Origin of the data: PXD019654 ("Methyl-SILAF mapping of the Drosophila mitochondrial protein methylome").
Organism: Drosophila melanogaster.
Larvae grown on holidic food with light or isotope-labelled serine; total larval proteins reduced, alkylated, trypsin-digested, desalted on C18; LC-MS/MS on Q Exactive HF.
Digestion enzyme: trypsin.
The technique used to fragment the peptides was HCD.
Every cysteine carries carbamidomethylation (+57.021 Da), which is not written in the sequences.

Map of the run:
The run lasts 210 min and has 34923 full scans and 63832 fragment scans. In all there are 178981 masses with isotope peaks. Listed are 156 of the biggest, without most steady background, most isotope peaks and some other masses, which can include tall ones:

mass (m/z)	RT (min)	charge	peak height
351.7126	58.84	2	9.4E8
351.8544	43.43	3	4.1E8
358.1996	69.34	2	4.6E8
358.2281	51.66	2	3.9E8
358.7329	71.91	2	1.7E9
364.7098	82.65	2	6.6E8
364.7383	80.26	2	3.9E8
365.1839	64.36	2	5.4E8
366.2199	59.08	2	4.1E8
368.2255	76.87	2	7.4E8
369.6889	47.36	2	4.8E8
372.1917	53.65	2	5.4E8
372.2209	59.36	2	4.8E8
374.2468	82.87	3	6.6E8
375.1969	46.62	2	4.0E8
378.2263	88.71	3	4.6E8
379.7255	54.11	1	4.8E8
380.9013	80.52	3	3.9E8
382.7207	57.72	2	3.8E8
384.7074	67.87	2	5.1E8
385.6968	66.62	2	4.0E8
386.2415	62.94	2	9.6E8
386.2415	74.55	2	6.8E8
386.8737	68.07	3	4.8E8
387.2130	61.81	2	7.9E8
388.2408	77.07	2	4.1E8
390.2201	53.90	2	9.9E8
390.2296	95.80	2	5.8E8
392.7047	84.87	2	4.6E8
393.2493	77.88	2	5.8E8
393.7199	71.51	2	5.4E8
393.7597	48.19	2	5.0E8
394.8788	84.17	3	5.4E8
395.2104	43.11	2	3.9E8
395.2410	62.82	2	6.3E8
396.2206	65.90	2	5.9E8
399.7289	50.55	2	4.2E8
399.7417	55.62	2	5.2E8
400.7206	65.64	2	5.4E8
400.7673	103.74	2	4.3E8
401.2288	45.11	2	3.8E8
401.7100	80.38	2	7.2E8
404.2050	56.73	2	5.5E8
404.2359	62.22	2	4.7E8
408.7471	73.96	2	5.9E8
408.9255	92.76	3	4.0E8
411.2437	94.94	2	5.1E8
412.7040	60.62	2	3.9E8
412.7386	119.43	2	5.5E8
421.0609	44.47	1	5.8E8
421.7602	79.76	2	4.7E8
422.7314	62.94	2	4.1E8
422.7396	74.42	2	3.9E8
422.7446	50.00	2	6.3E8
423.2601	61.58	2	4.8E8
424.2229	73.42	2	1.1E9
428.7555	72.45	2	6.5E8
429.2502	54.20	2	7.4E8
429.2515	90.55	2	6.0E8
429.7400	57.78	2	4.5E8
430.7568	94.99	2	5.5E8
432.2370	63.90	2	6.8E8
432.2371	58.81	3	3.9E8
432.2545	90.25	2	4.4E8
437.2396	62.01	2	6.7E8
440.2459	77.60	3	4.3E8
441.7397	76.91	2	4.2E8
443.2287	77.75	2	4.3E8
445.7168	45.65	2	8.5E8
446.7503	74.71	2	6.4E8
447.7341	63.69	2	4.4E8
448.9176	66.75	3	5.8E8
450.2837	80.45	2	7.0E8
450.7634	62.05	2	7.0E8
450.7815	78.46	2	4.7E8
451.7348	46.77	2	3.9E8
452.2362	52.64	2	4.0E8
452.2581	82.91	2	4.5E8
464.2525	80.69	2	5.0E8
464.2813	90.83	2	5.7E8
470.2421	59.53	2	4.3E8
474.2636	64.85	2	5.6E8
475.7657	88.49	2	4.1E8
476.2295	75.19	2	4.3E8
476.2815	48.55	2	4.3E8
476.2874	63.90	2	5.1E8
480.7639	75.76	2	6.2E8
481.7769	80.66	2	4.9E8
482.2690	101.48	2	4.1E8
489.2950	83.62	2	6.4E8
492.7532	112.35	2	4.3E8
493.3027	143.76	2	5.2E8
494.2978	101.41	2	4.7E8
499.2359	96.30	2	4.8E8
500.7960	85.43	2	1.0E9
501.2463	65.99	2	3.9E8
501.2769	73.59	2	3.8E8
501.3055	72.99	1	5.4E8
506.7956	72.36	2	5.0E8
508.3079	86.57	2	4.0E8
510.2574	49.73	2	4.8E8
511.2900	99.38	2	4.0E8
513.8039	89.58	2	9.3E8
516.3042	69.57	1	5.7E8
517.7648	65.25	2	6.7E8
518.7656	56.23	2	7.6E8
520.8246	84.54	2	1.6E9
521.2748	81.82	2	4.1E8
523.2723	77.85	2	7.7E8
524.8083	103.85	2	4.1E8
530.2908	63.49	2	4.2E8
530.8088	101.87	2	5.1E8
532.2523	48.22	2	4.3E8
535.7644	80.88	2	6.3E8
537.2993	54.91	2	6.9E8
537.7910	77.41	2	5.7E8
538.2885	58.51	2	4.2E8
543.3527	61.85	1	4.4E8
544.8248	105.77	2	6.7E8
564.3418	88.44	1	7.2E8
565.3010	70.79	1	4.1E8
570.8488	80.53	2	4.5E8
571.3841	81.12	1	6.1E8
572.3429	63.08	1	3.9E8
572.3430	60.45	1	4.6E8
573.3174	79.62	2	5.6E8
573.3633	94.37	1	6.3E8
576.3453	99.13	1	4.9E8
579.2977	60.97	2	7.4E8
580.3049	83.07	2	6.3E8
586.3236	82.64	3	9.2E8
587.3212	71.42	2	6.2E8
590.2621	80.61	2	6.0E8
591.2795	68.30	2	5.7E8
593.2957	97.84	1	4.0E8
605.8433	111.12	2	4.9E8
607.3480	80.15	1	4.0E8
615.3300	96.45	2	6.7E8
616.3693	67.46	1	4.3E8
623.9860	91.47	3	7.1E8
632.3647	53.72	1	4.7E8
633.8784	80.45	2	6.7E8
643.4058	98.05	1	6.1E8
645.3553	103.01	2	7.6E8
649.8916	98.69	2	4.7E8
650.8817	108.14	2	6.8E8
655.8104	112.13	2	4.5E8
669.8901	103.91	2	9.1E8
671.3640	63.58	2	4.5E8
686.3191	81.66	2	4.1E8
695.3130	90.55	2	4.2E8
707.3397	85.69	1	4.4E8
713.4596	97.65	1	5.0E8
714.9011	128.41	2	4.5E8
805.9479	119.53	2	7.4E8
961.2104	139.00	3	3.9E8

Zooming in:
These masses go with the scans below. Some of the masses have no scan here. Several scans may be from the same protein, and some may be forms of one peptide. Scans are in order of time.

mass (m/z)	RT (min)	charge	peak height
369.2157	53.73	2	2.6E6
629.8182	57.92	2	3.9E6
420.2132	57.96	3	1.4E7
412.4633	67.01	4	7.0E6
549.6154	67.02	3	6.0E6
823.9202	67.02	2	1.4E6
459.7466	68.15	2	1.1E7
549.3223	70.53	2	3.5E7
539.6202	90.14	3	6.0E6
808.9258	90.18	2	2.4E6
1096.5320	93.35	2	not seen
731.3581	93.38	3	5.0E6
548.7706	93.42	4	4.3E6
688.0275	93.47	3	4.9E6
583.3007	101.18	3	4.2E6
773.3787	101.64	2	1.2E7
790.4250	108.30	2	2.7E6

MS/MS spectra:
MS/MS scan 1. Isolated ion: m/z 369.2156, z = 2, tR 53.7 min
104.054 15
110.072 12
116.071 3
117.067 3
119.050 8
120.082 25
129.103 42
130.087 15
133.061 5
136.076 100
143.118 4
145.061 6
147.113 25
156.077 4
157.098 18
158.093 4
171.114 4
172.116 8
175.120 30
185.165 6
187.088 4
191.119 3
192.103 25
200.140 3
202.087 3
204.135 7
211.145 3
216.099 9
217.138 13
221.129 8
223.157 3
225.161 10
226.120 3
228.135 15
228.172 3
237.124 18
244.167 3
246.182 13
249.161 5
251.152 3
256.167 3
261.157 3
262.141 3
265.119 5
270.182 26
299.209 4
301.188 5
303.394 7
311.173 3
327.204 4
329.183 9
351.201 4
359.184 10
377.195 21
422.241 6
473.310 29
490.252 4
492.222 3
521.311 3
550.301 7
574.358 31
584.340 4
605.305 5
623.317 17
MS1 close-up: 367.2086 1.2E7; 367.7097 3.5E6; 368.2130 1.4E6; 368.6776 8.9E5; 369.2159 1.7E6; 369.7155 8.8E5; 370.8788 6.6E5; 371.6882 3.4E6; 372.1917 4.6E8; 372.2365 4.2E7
Peptide: YTGGLVK - 90%
Labelled peaks:
- y1-H2O, 129.103
- y1-NH3, 130.087
- Y immonium, 136.076
- y1, 147.113
- internal TGG, 216.099
- internal GGL, 228.135
- y2-H2O, 228.172
- a2, 237.124
- y2, 246.182
- b2, 265.119
- internal GLV, 270.182
- internal GGLV, 327.204
- internal TGGL, 329.183
- y5, 473.310
- y6, 574.358

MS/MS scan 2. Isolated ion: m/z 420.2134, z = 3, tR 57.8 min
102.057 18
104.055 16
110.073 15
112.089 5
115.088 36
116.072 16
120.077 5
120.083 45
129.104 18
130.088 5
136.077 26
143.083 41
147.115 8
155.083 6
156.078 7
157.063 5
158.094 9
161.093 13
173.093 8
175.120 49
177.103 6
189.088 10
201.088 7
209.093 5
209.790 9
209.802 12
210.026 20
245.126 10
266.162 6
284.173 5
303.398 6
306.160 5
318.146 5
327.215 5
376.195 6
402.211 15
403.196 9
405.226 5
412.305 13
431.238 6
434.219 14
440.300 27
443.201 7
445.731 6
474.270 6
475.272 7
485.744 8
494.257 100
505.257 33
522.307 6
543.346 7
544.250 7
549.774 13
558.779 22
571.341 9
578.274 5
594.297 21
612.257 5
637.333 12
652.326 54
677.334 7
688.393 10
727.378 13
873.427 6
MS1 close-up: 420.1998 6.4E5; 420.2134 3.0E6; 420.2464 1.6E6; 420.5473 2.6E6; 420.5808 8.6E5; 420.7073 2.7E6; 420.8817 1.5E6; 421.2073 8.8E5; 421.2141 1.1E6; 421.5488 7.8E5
Peptide: AAEPGREELMR - 99%
Labelled peaks:
- E immonium, 102.057
- M immonium, 104.055
- R-NH3 immonium, 112.089
- a2, 115.088
- b2, 143.083
- y1-NH3, 158.094
- y1, 175.120
- y2, 306.160
- y7^2, 445.731
- y8-NH3^2, 485.744
- y8^2, 494.257
- y9-H2O^2, 549.774
- y9^2, 558.779
- y10^2, 594.297
- y5, 677.334
- y7-NH3, 873.427

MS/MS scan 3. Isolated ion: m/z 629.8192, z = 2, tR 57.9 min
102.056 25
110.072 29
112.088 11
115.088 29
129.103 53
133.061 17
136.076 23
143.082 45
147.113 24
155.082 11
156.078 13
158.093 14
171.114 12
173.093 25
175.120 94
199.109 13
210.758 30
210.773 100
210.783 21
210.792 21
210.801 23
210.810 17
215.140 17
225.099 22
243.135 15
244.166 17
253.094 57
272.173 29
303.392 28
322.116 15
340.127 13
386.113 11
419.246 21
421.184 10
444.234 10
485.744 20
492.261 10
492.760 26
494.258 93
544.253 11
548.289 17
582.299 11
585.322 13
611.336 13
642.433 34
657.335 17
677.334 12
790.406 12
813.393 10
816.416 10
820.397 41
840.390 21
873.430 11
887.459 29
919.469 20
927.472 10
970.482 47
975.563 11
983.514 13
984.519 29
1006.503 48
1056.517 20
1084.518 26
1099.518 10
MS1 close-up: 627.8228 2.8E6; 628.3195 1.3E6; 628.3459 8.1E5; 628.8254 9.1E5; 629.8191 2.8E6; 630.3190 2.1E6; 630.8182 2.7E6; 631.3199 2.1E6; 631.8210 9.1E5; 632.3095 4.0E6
Same neutral mass as scan 2, at another charge and at about the same time. The peaks in common include scan 2's b2, y1, y5 and y8^2.
Peptide: AAEPGREELMR - 99%
Labelled peaks:
- E immonium, 102.056
- R-NH3 immonium, 112.088
- a2, 115.088
- b2, 143.082
- y1-NH3, 158.093
- y1, 175.120
- y3, 419.246
- y8-NH3^2, 485.744
- y8^2, 494.258
- y4, 548.289
- b6, 582.299
- y5, 677.334
- b8, 840.390
- y7-NH3, 873.430
- y8-NH3, 970.482
- a10, 1056.517
- b10, 1084.518
- y9-NH3, 1099.518

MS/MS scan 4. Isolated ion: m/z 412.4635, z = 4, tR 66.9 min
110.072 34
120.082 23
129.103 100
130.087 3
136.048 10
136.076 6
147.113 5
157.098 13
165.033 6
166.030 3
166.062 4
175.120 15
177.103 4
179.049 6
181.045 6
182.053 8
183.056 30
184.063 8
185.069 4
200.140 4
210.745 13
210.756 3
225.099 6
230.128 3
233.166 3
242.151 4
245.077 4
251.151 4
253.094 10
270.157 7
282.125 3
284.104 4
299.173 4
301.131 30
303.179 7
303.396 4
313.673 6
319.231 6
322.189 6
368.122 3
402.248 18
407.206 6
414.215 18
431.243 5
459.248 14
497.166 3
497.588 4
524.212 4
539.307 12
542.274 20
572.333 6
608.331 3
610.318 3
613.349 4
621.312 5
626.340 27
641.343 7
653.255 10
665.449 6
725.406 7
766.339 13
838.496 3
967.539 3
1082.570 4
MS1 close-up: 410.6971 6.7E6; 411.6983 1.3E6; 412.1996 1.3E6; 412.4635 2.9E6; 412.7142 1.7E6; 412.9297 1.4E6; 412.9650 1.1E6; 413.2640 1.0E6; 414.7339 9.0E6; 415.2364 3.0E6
Peptide: GVGVDHDELVSHVQR - 99%
Labelled peaks:
- H immonium, 110.072
- a2, 129.103
- b2, 157.098
- y1, 175.120
- internal SH, 225.099
- internal DE, 245.077
- internal DH, 253.094
- y4^2, 270.157
- y2, 303.179
- y5^2, 313.673
- internal DHD, 368.122
- y3, 402.248
- internal DHDE, 497.166
- y13^3, 497.588
- y4, 539.307
- y5-H2O, 608.331
- y10^2, 610.318
- y5, 626.340
- y6, 725.406
- y7, 838.496
- y8, 967.539
- y9, 1082.570

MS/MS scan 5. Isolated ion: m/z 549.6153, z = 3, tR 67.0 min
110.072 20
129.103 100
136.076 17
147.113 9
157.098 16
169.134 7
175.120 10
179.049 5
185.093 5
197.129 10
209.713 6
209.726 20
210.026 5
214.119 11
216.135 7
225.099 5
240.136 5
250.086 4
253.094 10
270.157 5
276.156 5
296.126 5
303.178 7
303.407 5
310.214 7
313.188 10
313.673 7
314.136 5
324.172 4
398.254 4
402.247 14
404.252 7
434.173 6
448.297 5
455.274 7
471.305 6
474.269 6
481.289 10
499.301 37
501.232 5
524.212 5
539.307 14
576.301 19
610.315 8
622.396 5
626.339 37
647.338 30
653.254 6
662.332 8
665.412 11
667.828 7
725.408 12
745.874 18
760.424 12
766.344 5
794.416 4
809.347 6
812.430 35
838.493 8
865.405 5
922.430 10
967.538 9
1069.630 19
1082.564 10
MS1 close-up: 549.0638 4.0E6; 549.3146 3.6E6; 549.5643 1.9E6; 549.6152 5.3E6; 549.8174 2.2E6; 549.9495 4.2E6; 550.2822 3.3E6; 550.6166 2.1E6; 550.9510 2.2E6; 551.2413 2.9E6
Same neutral mass as scan 4, in a different charge state and at about the same time. Recurring here: that scan's y4^2, y5, y5^2, y6, y7, y8, y9 and y10^2.
Peptide: GVGVDHDELVSHVQR - 99%
Labelled peaks:
- H immonium, 110.072
- a2, 129.103
- b2, 157.098
- y1, 175.120
- b3, 214.119
- internal SH, 225.099
- internal DH, 253.094
- y4^2, 270.157
- y2, 303.178
- b4, 313.188
- y5^2, 313.673
- y3, 402.247
- y4, 539.307
- y10^2, 610.315
- y5, 626.339
- y11^2, 667.828
- y6, 725.408
- y13^2, 745.874
- b8, 809.347
- y7, 838.493
- b9, 922.430
- y8, 967.538
- y9, 1082.564

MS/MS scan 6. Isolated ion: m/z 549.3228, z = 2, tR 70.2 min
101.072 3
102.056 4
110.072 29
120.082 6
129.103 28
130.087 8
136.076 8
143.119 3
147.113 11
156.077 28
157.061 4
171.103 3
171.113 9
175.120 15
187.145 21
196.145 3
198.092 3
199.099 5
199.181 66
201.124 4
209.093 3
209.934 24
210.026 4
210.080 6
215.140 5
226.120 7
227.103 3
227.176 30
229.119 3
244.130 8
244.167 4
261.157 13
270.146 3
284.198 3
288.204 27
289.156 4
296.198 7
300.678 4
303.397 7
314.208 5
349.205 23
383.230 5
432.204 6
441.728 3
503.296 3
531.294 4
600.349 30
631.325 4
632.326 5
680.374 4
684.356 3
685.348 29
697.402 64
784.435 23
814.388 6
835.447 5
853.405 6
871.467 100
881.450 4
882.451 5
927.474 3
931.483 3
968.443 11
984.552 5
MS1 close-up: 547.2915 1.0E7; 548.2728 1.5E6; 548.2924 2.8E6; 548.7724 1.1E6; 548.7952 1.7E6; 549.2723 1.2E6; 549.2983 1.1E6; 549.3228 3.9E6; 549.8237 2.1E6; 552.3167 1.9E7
Peptide: LLSSPPSVAAR - 99%
Labelled peaks:
- internal VA-CO, 143.119
- internal VA, 171.113
- y1, 175.120
- a2, 199.181
- internal LS, 201.124
- b2, 227.176
- b3-H2O, 296.198
- y6^2, 300.678
- b3, 314.208
- y7^2, 349.205
- b4-H2O, 383.230
- y5, 503.296
- y6, 600.349
- y7-NH3, 680.374
- y7, 697.402
- y8, 784.435
- y9, 871.467
- y10, 984.552

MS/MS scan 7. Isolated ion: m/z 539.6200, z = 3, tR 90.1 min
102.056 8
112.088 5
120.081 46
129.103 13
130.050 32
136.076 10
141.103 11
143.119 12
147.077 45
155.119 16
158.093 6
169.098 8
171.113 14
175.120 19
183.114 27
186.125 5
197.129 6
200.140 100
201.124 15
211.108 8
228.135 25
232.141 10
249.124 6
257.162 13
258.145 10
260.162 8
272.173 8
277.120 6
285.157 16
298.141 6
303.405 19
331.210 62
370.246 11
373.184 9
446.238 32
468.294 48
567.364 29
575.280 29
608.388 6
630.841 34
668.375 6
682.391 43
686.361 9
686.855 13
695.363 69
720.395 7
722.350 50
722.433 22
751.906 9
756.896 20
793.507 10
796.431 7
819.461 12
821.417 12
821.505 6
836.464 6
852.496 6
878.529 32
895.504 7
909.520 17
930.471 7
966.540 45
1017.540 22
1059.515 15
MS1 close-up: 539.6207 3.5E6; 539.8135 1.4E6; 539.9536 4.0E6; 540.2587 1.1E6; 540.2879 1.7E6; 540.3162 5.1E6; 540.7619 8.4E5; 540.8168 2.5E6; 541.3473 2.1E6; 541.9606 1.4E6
Peptide: NLESRPVVFEDVGR - 99%
Labelled peaks:
- E immonium, 102.056
- R-NH3 immonium, 112.088
- F immonium, 120.081
- y1-NH3, 158.093
- y1, 175.120
- internal PV, 197.129
- a2, 200.140
- b2-NH3, 211.108
- b2, 228.135
- y2, 232.141
- internal FE-CO, 249.124
- internal FE, 277.120
- y3, 331.210
- internal ESR, 373.184
- y4, 446.238
- y5, 575.280
- y11^2, 630.841
- y12-H2O^2, 686.361
- y12-NH3^2, 686.855
- y12^2, 695.363
- y6, 722.350
- y13^2, 751.906
- b7, 796.431
- y7, 821.417
- b8, 895.504
- y9, 1017.540

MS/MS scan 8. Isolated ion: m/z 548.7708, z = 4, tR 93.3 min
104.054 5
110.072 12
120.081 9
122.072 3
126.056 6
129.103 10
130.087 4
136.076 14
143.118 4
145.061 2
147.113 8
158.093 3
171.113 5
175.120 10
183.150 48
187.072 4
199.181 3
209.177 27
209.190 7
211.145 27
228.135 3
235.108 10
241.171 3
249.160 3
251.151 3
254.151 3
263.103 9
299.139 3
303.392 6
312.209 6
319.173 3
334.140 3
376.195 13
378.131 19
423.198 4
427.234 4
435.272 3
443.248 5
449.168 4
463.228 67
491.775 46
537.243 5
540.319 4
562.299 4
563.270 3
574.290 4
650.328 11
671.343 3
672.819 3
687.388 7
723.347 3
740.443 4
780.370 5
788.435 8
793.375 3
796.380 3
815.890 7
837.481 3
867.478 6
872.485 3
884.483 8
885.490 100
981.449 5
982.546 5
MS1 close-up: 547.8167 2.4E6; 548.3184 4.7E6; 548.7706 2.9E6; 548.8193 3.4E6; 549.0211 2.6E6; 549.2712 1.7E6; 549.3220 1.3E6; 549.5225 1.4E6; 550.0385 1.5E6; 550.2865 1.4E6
Peptide: GDIHNLPEMSHITNAVSGSGR - 99%
Labelled peaks:
- M immonium, 104.054
- H immonium, 110.072
- a2, 145.061
- y1-NH3, 158.093
- y1, 175.120
- y3, 319.173
- y4, 376.195
- b4, 423.198
- y5, 463.228
- b5, 537.243
- y6, 562.299
- b6, 650.328
- b12^2, 672.819
- b13^2, 723.347
- b14^2, 780.370
- b15^2, 815.890

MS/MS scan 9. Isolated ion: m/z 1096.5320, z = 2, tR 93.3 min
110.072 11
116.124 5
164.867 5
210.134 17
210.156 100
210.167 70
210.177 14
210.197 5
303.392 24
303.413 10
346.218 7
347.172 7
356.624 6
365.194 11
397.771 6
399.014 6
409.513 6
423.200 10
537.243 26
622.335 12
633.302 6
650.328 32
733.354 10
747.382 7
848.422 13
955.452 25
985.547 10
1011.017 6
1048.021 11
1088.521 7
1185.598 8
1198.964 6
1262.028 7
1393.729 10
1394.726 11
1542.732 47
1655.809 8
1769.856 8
Same neutral mass as scan 8, in a different charge state and at about the same time. Shared peaks include that scan's b4, b5 and b6.
Peptide: GDIHNLPEMSHITNAVSGSGR - 90%
Labelled peaks:
- H immonium, 110.072
- internal IHN, 365.194
- b4, 423.200
- b5, 537.243
- a6, 622.335
- b6-NH3, 633.302
- b6, 650.328
- b7, 747.382
- y9, 848.422
- y12, 1185.598
- y15, 1542.732
- y16, 1655.809
- y17, 1769.856

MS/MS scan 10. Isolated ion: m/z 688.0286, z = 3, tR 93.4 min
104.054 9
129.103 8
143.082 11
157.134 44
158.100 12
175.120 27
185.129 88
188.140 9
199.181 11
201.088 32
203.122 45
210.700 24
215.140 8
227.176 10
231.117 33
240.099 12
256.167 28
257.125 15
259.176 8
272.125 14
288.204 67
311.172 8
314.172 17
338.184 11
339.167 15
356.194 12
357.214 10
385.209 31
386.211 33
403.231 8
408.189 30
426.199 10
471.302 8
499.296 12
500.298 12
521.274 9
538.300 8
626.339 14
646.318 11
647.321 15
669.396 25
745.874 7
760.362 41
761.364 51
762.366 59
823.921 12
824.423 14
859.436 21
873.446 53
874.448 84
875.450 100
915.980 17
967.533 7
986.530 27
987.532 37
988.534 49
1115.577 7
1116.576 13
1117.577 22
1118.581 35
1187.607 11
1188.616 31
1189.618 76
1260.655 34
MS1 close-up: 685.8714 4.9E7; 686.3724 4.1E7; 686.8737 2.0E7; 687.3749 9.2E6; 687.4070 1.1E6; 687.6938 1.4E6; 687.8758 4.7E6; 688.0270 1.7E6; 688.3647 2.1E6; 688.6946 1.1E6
Peptide: MVIAGVGVDHDELVSHVQR at M+1 - 90%
Labelled peaks:
- M immonium, 104.054
- y1, 175.120
- a2, 203.122
- b2, 231.117
- y5, 626.339
- y13^2, 745.874
- y15^2, 823.921
- y15^2 iso1, 824.423
- y16^2, 859.436
- y17^2, 915.980
- y8, 967.533

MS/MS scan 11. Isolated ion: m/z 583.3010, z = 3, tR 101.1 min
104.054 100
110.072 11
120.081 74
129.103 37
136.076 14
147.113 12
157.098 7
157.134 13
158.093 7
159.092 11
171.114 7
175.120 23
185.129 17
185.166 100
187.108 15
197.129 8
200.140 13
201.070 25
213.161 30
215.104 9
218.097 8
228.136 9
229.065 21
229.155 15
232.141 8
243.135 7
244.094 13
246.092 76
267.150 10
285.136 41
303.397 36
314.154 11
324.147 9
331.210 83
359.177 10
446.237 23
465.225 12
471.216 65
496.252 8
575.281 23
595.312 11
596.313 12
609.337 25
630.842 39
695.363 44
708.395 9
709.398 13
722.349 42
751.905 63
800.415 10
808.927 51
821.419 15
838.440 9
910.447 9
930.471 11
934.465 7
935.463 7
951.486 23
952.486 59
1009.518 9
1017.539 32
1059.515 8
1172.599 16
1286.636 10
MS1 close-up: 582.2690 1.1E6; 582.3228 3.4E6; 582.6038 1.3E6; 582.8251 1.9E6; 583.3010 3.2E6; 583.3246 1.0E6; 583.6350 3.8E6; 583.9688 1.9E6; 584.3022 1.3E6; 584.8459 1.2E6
Compared with scan 7, the neutral mass is about 131.04 Da heavier. Recurring here: that scan's y4, y5, y6, y7, y9, y11^2, y12^2 and y13^2. Moved by the same mass: that scan's b2 to 359.177 (b3 here).
Peptide: MNLESRPVVFEDVGR - 99%
Labelled peaks:
- M immonium, 104.054
- F immonium, 120.081
- internal VG-CO, 129.103
- internal VG, 157.098
- y1-NH3, 158.093
- y1, 175.120
- internal DV-CO, 187.108
- internal PV, 197.129
- internal NL-CO, 200.140
- internal DV, 215.104
- a2, 218.097
- internal NL, 228.136
- b2-NH3, 229.065
- y2, 232.141
- internal LE, 243.135
- b2, 246.092
- y3, 331.210
- b3, 359.177
- y4, 446.237
- y5, 575.281
- y11^2, 630.842
- y12^2, 695.363
- y6, 722.349
- y13^2, 751.905
- y14-NH3^2, 800.415
- y14^2, 808.927
- y7, 821.419
- b8-NH3, 910.447
- b9-NH3, 1009.518
- y9, 1017.539

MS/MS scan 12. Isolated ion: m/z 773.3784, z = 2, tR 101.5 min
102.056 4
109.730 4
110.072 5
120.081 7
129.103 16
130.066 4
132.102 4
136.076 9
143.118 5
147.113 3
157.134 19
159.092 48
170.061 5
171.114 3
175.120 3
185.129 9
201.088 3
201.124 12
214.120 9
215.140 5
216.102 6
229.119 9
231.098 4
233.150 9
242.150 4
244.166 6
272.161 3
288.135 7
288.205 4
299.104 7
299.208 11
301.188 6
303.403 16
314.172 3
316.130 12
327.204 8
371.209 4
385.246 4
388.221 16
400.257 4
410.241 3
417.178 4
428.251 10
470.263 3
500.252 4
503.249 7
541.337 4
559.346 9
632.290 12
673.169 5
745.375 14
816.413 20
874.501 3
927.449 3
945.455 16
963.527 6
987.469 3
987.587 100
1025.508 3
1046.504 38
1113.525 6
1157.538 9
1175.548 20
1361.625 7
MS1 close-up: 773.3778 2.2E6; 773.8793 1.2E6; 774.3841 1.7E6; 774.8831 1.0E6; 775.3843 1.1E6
Peptide: AIWETEALEDSGPK - 99%
Labelled peaks:
- E immonium, 102.056
- y1-H2O, 129.103
- y1, 147.113
- a2, 157.134
- W immonium, 159.092
- b2, 185.129
- internal EA, 201.088
- internal ET, 231.098
- y2, 244.166
- internal WE-CO, 288.135
- y3, 301.188
- internal EAL, 314.172
- internal WE, 316.130
- b3, 371.209
- y4, 388.221
- internal WET, 417.178
- b4, 500.252
- y5, 503.249
- y6, 632.290
- y7, 745.375
- y8, 816.413
- y9-H2O, 927.449
- y9, 945.455
- y10, 1046.504
- y11-H2O, 1157.538
- y11, 1175.548
- y12, 1361.625

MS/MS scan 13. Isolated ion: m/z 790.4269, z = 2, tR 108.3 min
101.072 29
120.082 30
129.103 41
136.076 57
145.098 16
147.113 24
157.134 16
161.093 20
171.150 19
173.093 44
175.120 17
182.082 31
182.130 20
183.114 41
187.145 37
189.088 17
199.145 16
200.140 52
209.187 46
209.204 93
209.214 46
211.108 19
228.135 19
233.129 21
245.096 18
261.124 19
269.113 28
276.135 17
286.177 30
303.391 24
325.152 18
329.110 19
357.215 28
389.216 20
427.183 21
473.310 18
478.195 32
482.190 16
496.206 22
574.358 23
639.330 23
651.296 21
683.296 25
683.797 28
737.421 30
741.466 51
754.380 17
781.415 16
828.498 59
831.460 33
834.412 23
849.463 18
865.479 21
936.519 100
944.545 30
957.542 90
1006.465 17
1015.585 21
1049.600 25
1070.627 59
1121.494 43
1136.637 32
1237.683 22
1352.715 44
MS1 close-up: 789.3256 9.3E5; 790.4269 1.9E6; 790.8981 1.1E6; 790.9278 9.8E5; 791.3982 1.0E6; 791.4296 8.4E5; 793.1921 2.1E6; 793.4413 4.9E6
Against scan 1, the neutral mass is about 842.42 Da heavier. Shared peaks include that scan's y1, y5 and y6.
Peptide: QVDTSIAQYTGGLVK - 99%
Labelled peaks:
- a1, 101.072
- y1-H2O, 129.103
- Y immonium, 136.076
- y1, 147.113
- a2, 200.140
- b2-NH3, 211.108
- b2, 228.135
- b3-H2O, 325.152
- b4-NH3, 427.183
- y5, 473.310
- y6, 574.358
- y7, 737.421
- p-H2O^2, 781.415
- y8, 865.479
- y9, 936.519
- y10, 1049.600
- y11, 1136.637
- y12, 1237.683
- y13, 1352.715

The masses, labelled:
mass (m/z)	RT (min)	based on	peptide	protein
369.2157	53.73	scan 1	YTGGLVK	Mppa
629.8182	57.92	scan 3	AAEPGREELMR	Mppa
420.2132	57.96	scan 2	AAEPGREELMR	Mppa
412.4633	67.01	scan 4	GVGVDHDELVSHVQR	Mppa
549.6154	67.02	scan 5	GVGVDHDELVSHVQR	Mppa
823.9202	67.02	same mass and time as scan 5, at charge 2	GVGVDHDELVSHVQR	Mppa
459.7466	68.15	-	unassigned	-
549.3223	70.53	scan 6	LLSSPPSVAAR	Mppa
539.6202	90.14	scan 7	NLESRPVVFEDVGR	Mppa
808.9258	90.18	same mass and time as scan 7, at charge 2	NLESRPVVFEDVGR	Mppa
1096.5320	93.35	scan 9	GDIHNLPEMSHITNAVSGSGR	Mppa
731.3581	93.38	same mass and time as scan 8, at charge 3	GDIHNLPEMSHITNAVSGSGR	Mppa
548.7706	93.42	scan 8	GDIHNLPEMSHITNAVSGSGR	Mppa
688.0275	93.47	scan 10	MVIAGVGVDHDELVSHVQR at M+1	Mppa
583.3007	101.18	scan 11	MNLESRPVVFEDVGR	Mppa
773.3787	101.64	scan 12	AIWETEALEDSGPK	Mppa
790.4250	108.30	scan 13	QVDTSIAQYTGGLVK	Mppa

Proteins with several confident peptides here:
- Scans 1, 2, 3, 4, 5, 6, 7, 8, 9, 10, 11, 12 and 13: 10 peptides of Mitochondrial-processing peptidase subunit alpha (Mppa, Q7K3W2). These scans cover residues 278-296, 303-331, 446-456, 467-481 and 514-545 of its 556 residues.